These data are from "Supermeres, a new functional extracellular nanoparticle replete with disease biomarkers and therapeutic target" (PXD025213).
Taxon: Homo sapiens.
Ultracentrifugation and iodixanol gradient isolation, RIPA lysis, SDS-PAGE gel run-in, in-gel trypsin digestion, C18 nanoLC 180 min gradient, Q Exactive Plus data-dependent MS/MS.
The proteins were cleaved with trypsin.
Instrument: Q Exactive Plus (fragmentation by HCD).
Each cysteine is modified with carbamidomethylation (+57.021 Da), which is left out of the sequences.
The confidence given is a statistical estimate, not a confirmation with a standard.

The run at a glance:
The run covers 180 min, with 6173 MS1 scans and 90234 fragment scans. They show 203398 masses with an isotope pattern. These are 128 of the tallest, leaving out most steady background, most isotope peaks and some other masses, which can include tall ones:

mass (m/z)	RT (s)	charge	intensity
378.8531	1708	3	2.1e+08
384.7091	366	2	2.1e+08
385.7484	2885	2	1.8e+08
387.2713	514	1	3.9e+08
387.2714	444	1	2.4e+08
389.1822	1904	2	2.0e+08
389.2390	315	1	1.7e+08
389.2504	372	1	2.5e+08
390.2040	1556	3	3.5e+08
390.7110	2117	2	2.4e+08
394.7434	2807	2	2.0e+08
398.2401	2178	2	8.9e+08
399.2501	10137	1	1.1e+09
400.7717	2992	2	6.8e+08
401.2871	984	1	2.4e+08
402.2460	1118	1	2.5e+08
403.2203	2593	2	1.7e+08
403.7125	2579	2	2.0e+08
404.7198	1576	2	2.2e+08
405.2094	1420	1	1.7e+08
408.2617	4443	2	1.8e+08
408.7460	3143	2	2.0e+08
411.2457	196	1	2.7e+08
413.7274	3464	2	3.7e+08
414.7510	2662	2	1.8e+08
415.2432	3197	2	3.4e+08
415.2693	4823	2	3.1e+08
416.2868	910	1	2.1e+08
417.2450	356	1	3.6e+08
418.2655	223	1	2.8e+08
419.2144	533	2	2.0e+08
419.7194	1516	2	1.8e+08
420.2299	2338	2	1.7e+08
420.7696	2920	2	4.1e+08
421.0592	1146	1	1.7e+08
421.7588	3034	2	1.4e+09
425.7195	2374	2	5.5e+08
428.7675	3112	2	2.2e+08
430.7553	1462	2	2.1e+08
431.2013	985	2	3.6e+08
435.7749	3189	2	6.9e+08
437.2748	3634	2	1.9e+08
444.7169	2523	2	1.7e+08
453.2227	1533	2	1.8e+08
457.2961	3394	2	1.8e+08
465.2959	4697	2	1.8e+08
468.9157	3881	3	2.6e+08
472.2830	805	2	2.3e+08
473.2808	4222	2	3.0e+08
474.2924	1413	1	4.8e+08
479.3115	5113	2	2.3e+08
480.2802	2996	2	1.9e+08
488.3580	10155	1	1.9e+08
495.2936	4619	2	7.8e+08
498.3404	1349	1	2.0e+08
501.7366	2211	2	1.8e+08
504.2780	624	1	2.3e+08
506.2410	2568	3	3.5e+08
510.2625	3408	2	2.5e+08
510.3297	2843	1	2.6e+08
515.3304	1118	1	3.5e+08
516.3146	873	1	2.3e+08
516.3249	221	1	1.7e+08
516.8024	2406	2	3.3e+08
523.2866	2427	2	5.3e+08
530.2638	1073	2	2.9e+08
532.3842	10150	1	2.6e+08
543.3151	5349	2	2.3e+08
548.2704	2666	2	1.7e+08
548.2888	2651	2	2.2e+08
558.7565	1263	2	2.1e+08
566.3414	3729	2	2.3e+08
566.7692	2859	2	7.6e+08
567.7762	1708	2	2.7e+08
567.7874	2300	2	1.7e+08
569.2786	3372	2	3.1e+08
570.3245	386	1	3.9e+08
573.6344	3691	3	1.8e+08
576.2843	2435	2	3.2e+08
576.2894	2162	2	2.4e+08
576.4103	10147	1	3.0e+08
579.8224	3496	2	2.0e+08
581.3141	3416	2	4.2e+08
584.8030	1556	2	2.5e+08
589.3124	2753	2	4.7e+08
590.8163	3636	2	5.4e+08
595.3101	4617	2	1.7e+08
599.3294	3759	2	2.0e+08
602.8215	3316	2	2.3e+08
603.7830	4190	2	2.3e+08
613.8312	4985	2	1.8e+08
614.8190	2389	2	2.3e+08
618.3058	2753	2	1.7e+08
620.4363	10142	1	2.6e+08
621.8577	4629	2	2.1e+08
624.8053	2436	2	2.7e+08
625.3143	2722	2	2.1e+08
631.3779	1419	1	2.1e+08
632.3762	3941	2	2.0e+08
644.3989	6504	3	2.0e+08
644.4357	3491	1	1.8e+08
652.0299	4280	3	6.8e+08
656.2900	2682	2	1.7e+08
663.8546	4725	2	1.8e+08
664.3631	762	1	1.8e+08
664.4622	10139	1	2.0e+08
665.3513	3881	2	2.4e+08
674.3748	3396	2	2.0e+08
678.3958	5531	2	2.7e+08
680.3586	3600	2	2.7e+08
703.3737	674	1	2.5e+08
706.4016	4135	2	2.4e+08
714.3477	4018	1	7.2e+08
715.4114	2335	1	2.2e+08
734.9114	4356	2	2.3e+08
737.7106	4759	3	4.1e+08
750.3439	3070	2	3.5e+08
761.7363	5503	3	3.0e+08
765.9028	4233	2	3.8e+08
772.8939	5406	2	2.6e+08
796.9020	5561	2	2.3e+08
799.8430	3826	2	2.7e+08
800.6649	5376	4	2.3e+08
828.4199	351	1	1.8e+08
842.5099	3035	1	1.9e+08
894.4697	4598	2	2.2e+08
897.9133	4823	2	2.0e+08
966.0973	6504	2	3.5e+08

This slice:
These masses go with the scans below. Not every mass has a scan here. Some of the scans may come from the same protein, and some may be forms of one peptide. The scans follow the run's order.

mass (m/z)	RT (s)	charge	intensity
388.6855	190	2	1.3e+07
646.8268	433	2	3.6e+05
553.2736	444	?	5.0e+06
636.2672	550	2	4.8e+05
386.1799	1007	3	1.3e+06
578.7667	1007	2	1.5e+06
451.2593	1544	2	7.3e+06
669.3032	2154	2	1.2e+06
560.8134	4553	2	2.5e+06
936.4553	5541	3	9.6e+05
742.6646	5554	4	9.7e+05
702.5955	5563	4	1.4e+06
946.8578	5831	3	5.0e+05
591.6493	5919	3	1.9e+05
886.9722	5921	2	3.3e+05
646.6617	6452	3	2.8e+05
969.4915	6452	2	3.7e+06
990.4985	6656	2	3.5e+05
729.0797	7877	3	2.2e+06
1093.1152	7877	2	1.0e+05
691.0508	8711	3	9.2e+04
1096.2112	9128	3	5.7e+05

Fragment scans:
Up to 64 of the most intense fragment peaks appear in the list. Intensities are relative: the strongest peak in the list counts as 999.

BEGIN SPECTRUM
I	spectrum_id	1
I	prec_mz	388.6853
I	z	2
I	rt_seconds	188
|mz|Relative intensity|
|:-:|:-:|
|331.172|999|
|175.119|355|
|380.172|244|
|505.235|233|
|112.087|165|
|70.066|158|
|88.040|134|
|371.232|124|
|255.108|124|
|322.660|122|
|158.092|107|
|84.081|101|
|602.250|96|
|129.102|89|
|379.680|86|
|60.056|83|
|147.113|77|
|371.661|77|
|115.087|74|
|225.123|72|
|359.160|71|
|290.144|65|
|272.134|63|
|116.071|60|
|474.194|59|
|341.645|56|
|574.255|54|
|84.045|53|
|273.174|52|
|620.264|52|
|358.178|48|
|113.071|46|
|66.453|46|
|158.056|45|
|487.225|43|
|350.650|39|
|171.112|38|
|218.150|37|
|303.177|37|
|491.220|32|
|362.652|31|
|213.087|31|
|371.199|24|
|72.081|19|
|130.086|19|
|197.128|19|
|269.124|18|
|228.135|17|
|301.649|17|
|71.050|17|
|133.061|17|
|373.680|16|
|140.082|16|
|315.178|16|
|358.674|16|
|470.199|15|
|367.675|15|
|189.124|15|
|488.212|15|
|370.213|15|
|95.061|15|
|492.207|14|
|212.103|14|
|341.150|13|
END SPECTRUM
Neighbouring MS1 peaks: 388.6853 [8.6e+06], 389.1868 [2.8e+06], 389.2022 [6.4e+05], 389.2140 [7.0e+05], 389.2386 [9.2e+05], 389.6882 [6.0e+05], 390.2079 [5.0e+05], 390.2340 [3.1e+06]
Assigned peaks: none made
Best match: unidentified

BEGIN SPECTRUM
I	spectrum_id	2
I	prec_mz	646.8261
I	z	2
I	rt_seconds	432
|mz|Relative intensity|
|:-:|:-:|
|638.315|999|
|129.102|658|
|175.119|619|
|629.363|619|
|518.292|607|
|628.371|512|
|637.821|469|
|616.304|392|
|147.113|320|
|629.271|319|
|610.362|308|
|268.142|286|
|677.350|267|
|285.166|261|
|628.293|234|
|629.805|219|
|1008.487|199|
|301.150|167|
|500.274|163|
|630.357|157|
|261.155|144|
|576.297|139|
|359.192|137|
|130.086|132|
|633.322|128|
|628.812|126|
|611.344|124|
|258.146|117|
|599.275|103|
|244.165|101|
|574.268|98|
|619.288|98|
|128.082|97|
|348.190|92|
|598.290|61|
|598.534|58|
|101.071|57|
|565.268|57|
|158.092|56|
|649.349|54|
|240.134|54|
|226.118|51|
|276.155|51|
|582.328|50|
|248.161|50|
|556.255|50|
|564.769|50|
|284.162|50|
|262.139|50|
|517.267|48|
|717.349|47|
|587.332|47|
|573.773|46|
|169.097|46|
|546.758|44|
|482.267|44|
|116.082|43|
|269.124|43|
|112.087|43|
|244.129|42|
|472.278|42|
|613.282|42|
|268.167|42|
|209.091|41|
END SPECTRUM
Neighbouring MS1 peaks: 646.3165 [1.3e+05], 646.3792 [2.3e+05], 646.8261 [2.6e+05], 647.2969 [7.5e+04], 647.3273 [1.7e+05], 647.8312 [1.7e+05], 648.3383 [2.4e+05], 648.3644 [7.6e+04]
Assigned peaks: y1+ 147.11; y2+ 261.16; y3+ 348.19; y6+ 616.30; y7+ 717.35; y10+ 1008.49; b2+ 285.17; b5+ 576.30; b6+ 677.35; b11++ 573.77; y1-H2O+ 129.10; y1-NH3+ 130.09; y2-NH3+ 244.13; y6-H2O+ 598.29; y6-NH3+ 599.28; b2-NH3+ 268.14; b11-H2O++ 564.77; b11-NH3++ 565.27; a1+ 101.07; a6+ 649.35; precursor-H2O++ 637.82; precursor-NH3++ 638.32; int PGN 269.12; Imm-R-NH3 112.09
Best match: QRPGHTPGNSNK - firm

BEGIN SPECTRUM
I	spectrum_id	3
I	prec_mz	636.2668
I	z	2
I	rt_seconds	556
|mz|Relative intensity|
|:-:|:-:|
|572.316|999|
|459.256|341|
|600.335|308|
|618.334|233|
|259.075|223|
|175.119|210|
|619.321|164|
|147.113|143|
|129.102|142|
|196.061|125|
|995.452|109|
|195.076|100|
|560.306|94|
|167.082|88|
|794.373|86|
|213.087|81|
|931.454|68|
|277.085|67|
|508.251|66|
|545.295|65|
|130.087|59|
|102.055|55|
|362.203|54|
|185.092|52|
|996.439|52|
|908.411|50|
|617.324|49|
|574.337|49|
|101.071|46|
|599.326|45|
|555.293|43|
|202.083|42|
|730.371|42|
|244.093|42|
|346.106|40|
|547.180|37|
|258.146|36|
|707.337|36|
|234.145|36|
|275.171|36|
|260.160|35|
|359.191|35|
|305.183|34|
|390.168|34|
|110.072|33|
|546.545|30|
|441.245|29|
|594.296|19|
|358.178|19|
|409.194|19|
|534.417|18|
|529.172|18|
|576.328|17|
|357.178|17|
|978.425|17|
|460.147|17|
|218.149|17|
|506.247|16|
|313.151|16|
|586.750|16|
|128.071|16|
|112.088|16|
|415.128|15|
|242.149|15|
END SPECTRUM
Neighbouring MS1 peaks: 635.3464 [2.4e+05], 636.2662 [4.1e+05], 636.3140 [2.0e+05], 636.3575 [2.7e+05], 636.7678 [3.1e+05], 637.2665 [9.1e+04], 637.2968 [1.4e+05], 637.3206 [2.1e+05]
Assigned peaks: y1+ 147.11; y2+ 275.17; y3+ 362.20; y4+ 459.26; y5+ 560.31; y6+ 707.34; y7+ 794.37; y8+ 908.41; y9+ 995.45; b2+ 277.09; y1-H2O+ 129.10; y1-NH3+ 130.09; y2-NH3+ 258.15; y4-H2O+ 441.25; y7-CH4SO+ 730.37; y9-CH4SO+ 931.45; y9-NH3+ 978.43; b2-CH4SO+ 213.09; b2-H2O+ 259.08; b3-H2O+ 346.11; b4-H2O+ 460.15; b5-H2O+ 547.18; a1+ 102.06; int PSQ 313.15; Imm-Q 101.07
Best match: EM[Oxidation]SNSM[Oxidation]TPSQK - firm

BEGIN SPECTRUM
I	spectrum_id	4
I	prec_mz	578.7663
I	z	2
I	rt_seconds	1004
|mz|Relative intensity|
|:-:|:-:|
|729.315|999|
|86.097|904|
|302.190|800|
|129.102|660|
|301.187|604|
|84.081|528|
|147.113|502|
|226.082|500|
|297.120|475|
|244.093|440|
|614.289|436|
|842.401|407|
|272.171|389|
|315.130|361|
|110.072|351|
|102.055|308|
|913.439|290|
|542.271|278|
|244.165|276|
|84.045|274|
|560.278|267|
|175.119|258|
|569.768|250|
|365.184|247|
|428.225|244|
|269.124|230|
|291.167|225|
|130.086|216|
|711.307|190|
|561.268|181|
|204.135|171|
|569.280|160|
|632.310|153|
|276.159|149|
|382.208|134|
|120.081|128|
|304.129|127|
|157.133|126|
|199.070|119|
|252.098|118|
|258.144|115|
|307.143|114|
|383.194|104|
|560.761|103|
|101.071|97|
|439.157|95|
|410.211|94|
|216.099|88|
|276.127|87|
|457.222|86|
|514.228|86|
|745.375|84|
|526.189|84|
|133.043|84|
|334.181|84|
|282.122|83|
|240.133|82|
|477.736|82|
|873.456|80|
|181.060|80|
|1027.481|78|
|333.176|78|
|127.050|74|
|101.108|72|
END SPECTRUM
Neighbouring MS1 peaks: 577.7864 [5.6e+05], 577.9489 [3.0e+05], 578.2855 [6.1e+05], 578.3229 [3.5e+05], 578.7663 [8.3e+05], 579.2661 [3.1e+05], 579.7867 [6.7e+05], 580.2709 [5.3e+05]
Assigned peaks: y1+ 147.11; y2+ 204.14; y3+ 291.17; y4+ 428.23; y6+ 614.29; y8+ 842.40; y9+ 913.44; y9++ 457.22; y10+ 1027.48; b2+ 244.09; b3+ 315.13; y1-H2O+ 129.10; y1-NH3+ 130.09; b2-H2O+ 226.08; b3-H2O+ 297.12; a1+ 102.06; a2+ 216.10; int HSG 282.12; int DGEH 439.16; Imm-E-H2O 84.05; Imm-K-NH3 84.08; Imm-L/I 86.10; Imm-K 101.11; Imm-H 110.07
Best match: ENAIDGEHSGK - firm

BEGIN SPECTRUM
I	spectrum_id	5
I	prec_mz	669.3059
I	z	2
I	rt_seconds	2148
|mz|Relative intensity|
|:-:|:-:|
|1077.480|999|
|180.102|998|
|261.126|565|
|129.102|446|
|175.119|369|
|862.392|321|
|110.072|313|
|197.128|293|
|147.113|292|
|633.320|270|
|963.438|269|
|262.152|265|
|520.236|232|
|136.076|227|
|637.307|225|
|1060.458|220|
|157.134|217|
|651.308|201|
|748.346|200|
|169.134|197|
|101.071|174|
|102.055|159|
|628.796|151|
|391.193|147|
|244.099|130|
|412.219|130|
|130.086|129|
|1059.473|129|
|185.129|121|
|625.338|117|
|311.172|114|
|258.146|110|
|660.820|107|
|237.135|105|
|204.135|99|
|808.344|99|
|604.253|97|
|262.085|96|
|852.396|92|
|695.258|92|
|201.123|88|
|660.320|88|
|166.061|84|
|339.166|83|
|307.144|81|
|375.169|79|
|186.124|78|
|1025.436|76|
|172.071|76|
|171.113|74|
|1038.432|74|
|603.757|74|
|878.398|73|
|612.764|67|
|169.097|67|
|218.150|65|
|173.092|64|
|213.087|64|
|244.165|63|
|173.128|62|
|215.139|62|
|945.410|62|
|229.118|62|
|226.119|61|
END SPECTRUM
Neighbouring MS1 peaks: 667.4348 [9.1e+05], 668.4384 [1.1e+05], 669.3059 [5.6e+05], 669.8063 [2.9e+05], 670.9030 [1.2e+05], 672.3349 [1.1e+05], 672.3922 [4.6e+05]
Assigned peaks: y1+ 175.12; y2+ 262.15; y3+ 391.19; y4+ 520.24; y5+ 633.32; y6+ 748.35; y7+ 862.39; y8+ 963.44; y9+ 1077.48; y10++ 612.76; b2+ 261.13; b3+ 375.17; y9-H2O+ 1059.47; y9-NH3+ 1060.46; y10-H2O++ 603.76; y10-NH3++ 604.25; b2-CH4SO+ 197.13; b3-CH4SO+ 311.17; b4-CH4SO+ 412.22; precursor-CH4SO++ 637.31; Imm-E 102.06
Best match: LM[Oxidation]NTNDLEESR - firm

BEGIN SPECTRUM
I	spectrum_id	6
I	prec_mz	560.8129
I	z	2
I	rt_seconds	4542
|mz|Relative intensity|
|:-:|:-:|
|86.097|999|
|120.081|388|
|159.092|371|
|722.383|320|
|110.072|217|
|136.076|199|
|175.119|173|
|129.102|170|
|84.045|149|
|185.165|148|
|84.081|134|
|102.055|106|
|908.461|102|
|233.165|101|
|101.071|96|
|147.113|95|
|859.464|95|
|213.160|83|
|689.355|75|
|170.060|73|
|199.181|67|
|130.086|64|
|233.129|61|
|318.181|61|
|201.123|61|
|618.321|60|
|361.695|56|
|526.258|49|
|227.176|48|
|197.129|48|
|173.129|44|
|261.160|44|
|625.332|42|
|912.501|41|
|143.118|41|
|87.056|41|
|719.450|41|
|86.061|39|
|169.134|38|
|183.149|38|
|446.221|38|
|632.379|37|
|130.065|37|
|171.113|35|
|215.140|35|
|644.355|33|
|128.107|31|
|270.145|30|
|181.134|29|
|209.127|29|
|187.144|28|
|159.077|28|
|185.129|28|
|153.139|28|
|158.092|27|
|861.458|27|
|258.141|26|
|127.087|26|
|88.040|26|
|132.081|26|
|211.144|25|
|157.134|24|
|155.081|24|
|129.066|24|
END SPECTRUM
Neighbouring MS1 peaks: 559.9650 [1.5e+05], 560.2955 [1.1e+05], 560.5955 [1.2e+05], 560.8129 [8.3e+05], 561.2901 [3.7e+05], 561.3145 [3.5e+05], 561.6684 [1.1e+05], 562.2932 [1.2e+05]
Assigned peaks: y1+ 175.12; y4+ 526.26; y5+ 625.33; y6+ 722.38; y6++ 361.70; y7+ 908.46; b2+ 213.16; y1-NH3+ 158.09; y7-NH3++ 446.22; a2+ 185.17; int PV-CO 169.13; int PV 197.13; Imm-L/I 86.10; Imm-Y 136.08; Imm-W 159.09
Best match: IVWPVSYTR - firm

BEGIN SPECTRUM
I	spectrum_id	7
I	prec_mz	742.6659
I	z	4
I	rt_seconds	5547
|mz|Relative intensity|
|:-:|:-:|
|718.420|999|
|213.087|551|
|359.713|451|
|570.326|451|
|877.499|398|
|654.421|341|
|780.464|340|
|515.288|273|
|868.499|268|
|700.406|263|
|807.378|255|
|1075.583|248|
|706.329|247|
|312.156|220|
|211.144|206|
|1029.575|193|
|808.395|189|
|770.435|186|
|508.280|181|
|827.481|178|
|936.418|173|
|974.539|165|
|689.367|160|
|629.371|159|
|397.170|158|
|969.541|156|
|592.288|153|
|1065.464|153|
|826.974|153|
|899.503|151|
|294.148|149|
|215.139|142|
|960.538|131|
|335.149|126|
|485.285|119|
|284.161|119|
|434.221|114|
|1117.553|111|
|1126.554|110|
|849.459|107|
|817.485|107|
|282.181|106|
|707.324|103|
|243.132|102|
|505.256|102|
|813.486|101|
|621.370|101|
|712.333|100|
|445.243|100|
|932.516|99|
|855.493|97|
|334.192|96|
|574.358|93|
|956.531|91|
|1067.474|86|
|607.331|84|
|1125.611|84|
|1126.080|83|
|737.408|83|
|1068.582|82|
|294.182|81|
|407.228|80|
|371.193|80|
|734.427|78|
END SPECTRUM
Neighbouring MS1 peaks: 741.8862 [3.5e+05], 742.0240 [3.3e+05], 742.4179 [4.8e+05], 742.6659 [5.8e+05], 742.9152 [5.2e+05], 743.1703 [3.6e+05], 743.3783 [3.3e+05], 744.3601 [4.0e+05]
Assigned peaks: y2+ 294.15; y4+ 508.28; y5+ 621.37; y6+ 718.42; y6++ 359.71; y7+ 817.49; y8+ 932.52; y9+ 1029.58; y9++ 515.29; y11++ 607.33; b6+ 570.33; b7++ 334.19; b8+ 780.46; b15++ 770.44; b16++ 826.97; b19++ 969.54; b21++ 1075.58; y6-CH4SO+ 654.42; y6-H2O+ 700.41; b17-H2O++ 868.50; b19-H2O++ 960.54; int PL 211.14; int PD 213.09; int LT 215.14; int SPV 284.16; int PVP 294.18; int PDV 312.16; int SSPV 371.19; int PSPD 397.17; b16++ isotope 827.48
Best match: KASSPVPLPPVTHLDLTPSPDVPLTIM[Oxidation]K with an M+1 precursor - firm

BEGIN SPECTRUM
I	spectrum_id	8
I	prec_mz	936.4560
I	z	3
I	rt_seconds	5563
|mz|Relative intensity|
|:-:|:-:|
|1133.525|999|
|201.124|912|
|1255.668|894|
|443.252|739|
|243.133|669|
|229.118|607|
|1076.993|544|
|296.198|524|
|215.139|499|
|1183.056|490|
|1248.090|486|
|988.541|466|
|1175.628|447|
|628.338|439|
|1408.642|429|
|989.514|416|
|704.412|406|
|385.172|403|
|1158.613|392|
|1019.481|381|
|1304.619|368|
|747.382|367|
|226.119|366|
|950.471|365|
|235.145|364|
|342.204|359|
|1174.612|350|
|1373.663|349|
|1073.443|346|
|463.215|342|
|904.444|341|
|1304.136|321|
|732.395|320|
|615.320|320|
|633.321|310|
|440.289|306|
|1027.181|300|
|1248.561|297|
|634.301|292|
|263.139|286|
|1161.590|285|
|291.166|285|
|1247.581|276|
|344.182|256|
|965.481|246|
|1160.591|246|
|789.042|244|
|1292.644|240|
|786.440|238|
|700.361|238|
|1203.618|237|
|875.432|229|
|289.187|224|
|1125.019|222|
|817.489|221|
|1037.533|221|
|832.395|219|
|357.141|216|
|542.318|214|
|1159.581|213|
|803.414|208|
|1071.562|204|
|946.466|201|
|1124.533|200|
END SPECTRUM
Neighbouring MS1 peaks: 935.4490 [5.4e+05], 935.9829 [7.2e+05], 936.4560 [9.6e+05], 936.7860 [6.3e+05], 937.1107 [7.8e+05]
Assigned peaks: y3+ 291.17; y5+ 463.22; y10+ 1073.44; y16++ 904.44; y18++ 1019.48; y19++ 1076.99; y20++ 1133.53; y21++ 1183.06; y22++ 1247.58; y23++ 1304.14; b2+ 201.12; b4+ 443.25; b5+ 542.32; y20-H2O++ 1124.53; y20-NH3++ 1125.02; b3-H2O+ 296.20; int LEV 342.20; int TLE 344.18; y22++ isotope 1248.09
Best match: VTLEVIDTEHLEELLHKDDDGDGSK - good
Likely co-fragmented peptide: RVYATILNAGTNTDGFKEQGVTFPSGDIQEQLIR, 4+, precursor 935.49. Ions: b6+ 704.41; b7+ 817.49; y10+ 1158.61; y11+ 1255.67

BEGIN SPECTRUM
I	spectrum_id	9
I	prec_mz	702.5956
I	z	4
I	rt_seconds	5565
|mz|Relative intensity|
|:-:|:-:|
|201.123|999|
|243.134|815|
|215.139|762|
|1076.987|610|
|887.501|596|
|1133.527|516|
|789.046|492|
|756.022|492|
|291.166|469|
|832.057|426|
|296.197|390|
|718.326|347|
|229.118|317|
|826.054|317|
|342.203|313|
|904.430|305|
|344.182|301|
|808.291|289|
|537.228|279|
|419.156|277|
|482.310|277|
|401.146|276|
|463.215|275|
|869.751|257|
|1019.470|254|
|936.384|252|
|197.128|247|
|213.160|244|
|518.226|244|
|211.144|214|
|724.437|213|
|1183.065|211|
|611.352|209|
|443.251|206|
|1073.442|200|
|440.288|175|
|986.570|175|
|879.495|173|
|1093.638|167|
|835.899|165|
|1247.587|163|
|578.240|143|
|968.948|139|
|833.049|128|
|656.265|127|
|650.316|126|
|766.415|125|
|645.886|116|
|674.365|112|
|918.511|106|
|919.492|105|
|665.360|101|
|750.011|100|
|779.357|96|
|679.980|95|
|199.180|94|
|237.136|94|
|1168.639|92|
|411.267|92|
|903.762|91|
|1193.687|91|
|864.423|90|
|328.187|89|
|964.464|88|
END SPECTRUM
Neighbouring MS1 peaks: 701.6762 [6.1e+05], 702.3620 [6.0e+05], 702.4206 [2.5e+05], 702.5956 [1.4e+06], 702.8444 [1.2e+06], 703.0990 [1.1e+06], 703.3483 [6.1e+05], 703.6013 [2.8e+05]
Same neutral mass as scan 8, at another charge and at about the same time. Shared peaks include that scan's y5+, y10+, y16++, y18++, y19++, y20++, y21++ and y22++.
Assigned peaks: y3+ 291.17; y5+ 463.22; y6+ 578.24; y8+ 808.29; y9+ 936.38; y10+ 1073.44; y10++ 537.23; y12++ 650.32; y14++ 779.36; y15++ 835.90; y16++ 904.43; y17++ 968.95; y18++ 1019.47; y18+++ 679.98; y19++ 1076.99; y19+++ 718.33; y20++ 1133.53; y20+++ 756.02; y21++ 1183.07; y21+++ 789.05; y22++ 1247.59; y22+++ 832.06; y23+++ 869.75; b2+ 201.12; b4+ 443.25; b3-H2O+ 296.20; int TL-H2O 197.13; int VI 213.16; int TL 215.14; int EV 229.12; int LE 243.13; int VID 328.19; int LEV 342.20; int TLE 344.18
Best match: VTLEVIDTEHLEELLHKDDDGDGSK - firm

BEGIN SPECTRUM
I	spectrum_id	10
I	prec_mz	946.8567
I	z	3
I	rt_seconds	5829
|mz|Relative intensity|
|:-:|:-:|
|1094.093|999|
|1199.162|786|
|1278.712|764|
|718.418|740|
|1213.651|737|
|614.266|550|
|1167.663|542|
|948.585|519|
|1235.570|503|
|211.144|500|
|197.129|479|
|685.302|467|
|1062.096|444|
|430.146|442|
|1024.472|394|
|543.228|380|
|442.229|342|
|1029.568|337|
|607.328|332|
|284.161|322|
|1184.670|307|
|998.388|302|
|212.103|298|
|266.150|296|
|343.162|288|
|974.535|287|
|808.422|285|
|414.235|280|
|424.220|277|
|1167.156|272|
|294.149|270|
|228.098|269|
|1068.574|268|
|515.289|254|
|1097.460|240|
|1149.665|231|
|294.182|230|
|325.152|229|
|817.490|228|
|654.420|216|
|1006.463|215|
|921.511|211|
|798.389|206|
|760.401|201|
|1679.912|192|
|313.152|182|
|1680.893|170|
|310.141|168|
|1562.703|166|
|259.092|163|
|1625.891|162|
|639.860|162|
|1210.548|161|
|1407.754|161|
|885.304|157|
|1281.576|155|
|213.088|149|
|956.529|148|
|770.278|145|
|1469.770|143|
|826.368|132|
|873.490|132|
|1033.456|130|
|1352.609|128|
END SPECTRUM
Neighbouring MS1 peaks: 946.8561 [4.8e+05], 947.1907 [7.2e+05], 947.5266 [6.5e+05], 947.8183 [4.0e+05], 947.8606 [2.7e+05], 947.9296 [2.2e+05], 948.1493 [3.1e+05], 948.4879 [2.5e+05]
Assigned peaks: y2+ 294.15; y6+ 718.42; y7+ 817.49; y9+ 1029.57; y9++ 515.29; y11+ 1213.65; y11++ 607.33; y20++ 1094.09; y22++ 1199.16; b4+ 343.16; b5+ 442.23; b16+ 1625.89; y6-CH4SO+ 654.42; y20-CH4SO++ 1062.10; y22-CH4SO++ 1167.16; b3-H2O+ 228.10; b4-H2O+ 325.15; b5-H2O+ 424.22; b13-H2O+ 1278.71; b13-H2O++ 639.86; a5+ 414.24; int SPV-H2O 266.15; int SPV 284.16; int PVP 294.18; y22-CH4SO++ isotope 1167.66
Best match: ASSPVPLPPVTHLDLTPSPDVPLTIM[Oxidation]K - good

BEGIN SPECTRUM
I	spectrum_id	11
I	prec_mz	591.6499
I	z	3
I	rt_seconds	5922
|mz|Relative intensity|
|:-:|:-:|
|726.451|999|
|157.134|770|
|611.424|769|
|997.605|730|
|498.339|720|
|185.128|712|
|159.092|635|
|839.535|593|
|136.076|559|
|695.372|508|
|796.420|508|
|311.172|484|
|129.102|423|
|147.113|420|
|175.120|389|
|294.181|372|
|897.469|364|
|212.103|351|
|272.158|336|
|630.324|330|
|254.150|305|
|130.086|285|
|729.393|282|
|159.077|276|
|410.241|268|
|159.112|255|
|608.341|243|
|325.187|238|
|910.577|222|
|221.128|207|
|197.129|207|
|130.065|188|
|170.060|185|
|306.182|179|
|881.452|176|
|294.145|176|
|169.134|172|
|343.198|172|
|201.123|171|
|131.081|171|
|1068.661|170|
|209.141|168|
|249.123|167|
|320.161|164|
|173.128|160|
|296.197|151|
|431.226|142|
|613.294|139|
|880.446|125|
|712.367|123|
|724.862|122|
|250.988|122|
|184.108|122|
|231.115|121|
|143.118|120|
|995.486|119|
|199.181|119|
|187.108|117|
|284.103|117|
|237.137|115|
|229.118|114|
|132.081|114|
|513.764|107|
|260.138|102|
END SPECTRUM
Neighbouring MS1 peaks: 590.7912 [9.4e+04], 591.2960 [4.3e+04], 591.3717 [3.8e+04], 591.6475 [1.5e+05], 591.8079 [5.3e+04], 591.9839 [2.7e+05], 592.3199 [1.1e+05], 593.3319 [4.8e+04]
Assigned peaks: y1+ 147.11; y2+ 294.18; y5+ 608.34; y6+ 695.37; y7+ 796.42; y8+ 897.47; b2+ 212.10; b3+ 311.17; b4+ 410.24; b6+ 630.32; b7+ 729.39; y1-H2O+ 129.10; y1-NH3+ 130.09; y8-NH3+ 880.45; y9-H2O++ 513.76; b3-NH3+ 294.15; b6-NH3+ 613.29; b7-NH3+ 712.37; a2+ 184.11; int PVV 296.20; int VYG 320.16; Imm-Y 136.08
Best match: NPVVYGVFTTSSNIFK - firm

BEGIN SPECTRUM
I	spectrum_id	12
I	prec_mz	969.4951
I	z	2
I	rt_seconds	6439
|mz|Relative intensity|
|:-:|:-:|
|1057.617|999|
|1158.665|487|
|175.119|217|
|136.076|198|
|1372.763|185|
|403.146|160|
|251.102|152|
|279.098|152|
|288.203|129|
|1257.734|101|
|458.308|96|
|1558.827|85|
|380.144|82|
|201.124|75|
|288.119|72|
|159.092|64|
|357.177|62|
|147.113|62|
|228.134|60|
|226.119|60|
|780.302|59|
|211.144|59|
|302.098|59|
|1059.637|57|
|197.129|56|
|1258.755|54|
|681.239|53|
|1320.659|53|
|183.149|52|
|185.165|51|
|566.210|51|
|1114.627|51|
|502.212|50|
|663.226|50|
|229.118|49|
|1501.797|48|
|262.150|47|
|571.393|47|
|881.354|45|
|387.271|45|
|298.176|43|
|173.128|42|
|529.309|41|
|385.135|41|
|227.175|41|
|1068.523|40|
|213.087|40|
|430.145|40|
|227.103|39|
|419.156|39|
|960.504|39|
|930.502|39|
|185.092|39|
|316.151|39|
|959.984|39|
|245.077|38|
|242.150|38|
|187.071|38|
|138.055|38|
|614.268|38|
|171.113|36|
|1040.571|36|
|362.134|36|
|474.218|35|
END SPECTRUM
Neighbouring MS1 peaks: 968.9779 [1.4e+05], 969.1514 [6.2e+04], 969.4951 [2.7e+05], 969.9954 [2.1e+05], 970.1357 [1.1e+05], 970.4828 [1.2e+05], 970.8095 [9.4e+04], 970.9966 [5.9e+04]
Assigned peaks: y1+ 175.12; y2+ 288.20; y3+ 387.27; y4+ 458.31; y5+ 571.39; y9+ 1057.62; y9++ 529.31; y10+ 1158.67; y11+ 1257.73; y12+ 1372.76; y13+ 1501.80; y14+ 1558.83; b2+ 279.10; b3+ 380.14; b5+ 566.21; b6+ 681.24; b7+ 780.30; b8+ 881.35; b3-H2O+ 362.13; b4-H2O+ 419.16; b6-H2O+ 663.23; a2+ 251.10; int AV 171.11; int VT-CO 173.13; int GE 187.07; int VT 201.12; int PQ 226.12; int ED 245.08; int TGE 288.12; int VTP 298.18; int GED 302.10; int DVT 316.15; int TGED 403.15; Imm-Y 136.08
Best match: DYTGEDVTPQNFLAVLR - good

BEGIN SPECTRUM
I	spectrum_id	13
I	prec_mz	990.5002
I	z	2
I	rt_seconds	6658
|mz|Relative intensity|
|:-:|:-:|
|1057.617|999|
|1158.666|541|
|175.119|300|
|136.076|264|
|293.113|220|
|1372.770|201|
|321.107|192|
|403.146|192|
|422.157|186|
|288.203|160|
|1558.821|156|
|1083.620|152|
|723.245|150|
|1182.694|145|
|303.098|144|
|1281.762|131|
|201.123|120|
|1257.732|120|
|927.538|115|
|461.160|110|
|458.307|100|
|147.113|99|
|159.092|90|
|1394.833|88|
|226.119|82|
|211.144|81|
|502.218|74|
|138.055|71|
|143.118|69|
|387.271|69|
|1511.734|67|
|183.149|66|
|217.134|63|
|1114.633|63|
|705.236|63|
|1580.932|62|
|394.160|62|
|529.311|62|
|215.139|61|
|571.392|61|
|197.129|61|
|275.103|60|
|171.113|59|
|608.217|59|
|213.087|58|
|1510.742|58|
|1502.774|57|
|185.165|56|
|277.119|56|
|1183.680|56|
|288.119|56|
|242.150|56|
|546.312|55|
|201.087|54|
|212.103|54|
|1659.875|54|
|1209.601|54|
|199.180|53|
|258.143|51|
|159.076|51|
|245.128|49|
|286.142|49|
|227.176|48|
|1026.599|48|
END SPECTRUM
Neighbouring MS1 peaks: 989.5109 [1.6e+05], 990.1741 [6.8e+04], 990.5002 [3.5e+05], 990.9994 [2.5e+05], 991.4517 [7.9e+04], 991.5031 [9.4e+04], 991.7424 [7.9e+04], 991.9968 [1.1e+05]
Relative to scan 12, this peptide measures about 42.01 Da heavier. The peaks in common include scan 12's y4+, y5+, y9+, y9++, y10+, y11+, y12+ and y14+. Moved by the same mass: that scan's b2+ to 321.11, b3+ to 422.16, b5+ to 608.22, b6+ to 723.25.
Assigned peaks: y1+ 175.12; y2+ 288.20; y3+ 387.27; y4+ 458.31; y5+ 571.39; y9+ 1057.62; y9++ 529.31; y10+ 1158.67; y11+ 1257.73; y12+ 1372.77; y14+ 1558.82; y15+ 1659.88; b2+ 321.11; b3+ 422.16; b5+ 608.22; b6+ 723.25; b2-H2O+ 303.10; b4-H2O+ 461.16; b6-H2O+ 705.24; a2+ 293.11; a3+ 394.16; int AV-CO 143.12; int TG 159.08; int AV 171.11; int VT 201.12; int PQ 226.12; int TGE 288.12; int TGED 403.15; Imm-Y 136.08
Best match: [Acetyl]-DYTGEDVTPQNFLAVLR - good

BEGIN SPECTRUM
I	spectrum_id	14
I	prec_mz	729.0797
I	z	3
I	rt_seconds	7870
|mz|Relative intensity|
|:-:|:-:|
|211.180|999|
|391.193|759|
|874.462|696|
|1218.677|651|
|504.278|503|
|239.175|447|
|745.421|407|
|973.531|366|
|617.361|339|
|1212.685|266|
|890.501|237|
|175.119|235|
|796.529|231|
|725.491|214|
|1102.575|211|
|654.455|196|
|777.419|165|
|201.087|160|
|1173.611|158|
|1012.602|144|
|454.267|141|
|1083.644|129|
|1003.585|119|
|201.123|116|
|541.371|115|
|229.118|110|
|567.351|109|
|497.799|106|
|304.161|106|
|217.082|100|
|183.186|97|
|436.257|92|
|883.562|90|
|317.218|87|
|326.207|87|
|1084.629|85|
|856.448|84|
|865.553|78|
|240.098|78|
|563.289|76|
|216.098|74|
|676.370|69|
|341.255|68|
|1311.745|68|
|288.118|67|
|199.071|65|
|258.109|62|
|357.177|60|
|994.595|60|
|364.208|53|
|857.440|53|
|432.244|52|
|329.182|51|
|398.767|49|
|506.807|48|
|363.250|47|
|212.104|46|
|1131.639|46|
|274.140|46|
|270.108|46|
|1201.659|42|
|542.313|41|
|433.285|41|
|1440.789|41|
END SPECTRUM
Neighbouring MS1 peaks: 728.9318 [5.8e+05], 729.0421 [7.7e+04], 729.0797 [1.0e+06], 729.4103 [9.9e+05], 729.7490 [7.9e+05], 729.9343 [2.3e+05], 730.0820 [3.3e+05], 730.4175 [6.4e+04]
Assigned peaks: y1+ 175.12; y2+ 304.16; y3+ 391.19; y4+ 504.28; y5+ 617.36; y6+ 745.42; y7+ 874.46; y8+ 973.53; y9+ 1102.58; y10+ 1173.61; b3+ 341.26; b5+ 541.37; b6+ 654.46; b7+ 725.49; b7++ 363.25; b8+ 796.53; b8++ 398.77; b9+ 883.56; b10+ 1012.60; b10++ 506.81; b11+ 1083.64; b12+ 1212.69; b13+ 1311.75; b14+ 1440.79; y6-H2O++ 364.21; y7-H2O+ 856.45; y7-NH3+ 857.44; b9-H2O+ 865.55; b10-H2O+ 994.60; b10-H2O++ 497.80; int SE-H2O 199.07; int EA 201.09; int SL 201.12; int SE 217.08; int EV 229.12; int EQ-H2O 240.10; int EQ 258.11; int ASE-H2O 270.11; int ASE 288.12; int VEQ 357.18
Best match: KIVSLLAASEAEVEQLLSER - firm

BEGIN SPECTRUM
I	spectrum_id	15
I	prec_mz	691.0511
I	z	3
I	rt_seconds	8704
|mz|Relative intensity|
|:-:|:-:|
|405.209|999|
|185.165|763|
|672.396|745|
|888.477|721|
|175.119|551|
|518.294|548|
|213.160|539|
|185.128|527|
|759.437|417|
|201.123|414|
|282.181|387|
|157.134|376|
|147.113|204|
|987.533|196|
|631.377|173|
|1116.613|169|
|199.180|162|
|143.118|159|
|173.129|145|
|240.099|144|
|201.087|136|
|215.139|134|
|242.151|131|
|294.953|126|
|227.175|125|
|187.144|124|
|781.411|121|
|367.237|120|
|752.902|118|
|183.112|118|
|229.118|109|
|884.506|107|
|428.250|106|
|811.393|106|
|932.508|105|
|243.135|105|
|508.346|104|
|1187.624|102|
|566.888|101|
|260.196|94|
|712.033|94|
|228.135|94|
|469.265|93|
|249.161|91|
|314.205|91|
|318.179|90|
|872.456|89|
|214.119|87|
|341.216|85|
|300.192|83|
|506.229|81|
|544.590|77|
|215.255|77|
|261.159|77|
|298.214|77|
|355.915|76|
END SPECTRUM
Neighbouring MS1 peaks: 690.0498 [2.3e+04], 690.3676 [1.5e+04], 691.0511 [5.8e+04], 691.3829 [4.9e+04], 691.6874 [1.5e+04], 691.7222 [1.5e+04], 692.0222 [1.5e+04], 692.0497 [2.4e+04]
Assigned peaks: y1+ 175.12; y2+ 318.18; y3+ 405.21; y4+ 518.29; y5+ 631.38; y6+ 759.44; y7+ 888.48; y10+ 1187.62; b2+ 213.16; b3+ 300.19; b9+ 884.51; b3-H2O+ 282.18; b5-H2O+ 508.35; a2+ 185.17; int LA-CO 157.13; int SL-CO 173.13; int SL-H2O 183.11; int LA 185.13; int LL-CO 199.18; int EA 201.09; int SL 201.12; int LL 227.18; int EV 229.12; int QL 242.15; int LLA 298.21; int SLL 314.21
Best match: IVSLLAASEAEVEQLLSE[Methyl]R - good

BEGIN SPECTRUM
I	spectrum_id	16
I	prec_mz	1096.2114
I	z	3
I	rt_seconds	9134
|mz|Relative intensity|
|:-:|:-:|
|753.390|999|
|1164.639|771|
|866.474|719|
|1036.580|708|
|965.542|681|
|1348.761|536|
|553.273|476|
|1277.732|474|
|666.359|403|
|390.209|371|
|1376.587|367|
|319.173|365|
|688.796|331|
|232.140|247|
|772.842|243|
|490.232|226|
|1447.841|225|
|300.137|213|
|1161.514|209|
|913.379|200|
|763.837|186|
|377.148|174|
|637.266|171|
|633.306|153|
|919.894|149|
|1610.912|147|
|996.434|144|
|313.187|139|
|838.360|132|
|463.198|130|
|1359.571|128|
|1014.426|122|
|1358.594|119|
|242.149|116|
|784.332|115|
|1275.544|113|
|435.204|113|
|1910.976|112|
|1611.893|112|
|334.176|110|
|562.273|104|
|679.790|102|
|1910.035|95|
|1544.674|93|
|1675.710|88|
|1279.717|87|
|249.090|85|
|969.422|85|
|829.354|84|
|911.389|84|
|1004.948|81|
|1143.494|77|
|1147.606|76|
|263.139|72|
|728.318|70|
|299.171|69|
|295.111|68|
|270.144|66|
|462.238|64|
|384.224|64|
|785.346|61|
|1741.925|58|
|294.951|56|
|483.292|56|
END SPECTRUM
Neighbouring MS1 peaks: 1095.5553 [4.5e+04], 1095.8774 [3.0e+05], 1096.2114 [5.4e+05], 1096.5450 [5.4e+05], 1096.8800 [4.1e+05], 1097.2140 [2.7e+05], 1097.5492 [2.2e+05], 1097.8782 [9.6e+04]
Assigned peaks: y2+ 232.14; y3+ 319.17; y4+ 390.21; y19++ 784.33
Best match: KDQEPKPSPEPAAVSRGGGGEPGAHGGAESGASGR with an M+2 precursor - tentative

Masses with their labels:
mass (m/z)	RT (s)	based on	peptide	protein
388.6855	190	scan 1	unlabelled	-
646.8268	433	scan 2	QRPGHTPGNSNK	SEMA3A
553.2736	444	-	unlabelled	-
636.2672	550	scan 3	EM[Oxidation]SNSM[Oxidation]TPSQK	SEMA3A
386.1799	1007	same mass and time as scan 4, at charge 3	ENAIDGEHSGK	SEMA3A
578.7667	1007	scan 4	ENAIDGEHSGK	SEMA3A
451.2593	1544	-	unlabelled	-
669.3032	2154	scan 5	LM[Oxidation]NTNDLEESR	LGMN
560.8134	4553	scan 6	IVWPVSYTR	SEMA3A
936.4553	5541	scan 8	VTLEVIDTEHLEELLHKDDDGDGSK	SEMA3A
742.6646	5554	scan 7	KASSPVPLPPVTHLDLTPSPDVPLTIM[Oxidation]K with an M+1 precursor	LGMN
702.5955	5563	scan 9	VTLEVIDTEHLEELLHKDDDGDGSK	SEMA3A
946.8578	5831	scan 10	ASSPVPLPPVTHLDLTPSPDVPLTIM[Oxidation]K	LGMN
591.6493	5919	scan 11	NPVVYGVFTTSSNIFK	SEMA3A
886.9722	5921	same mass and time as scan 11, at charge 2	NPVVYGVFTTSSNIFK	SEMA3A
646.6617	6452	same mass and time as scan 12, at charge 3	DYTGEDVTPQNFLAVLR	LGMN
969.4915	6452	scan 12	DYTGEDVTPQNFLAVLR	LGMN
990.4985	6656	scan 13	[Acetyl]-DYTGEDVTPQNFLAVLR	LGMN
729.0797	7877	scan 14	KIVSLLAASEAEVEQLLSER	LGMN
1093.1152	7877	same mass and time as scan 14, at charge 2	KIVSLLAASEAEVEQLLSER	LGMN
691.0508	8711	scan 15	IVSLLAASEAEVEQLLSE[Methyl]R	LGMN
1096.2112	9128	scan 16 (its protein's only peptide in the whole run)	KDQEPKPSPEPAAVSRGGGGEPGAHGGAESGASGR with an M+2 precursor (uncertain)	ZNF703, if the peptide is right (rests on one peptide)

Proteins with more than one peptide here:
- Scans 2, 3, 4, 6, 8, 9 and 11: 6 peptides of Semaphorin-3A (SEMA3A, Q14563). These scans cover residues 91-99, 249-259, 321-336, 663-687, 690-700 and 735-746 of its 771 residues.
- Scans 5, 7, 10, 12, 13, 14 and 15: 6 peptides of Legumain (LGMN, Q99538). These scans cover residues 102-118, 289-316, 319-329 and 351-370 of its 433 residues.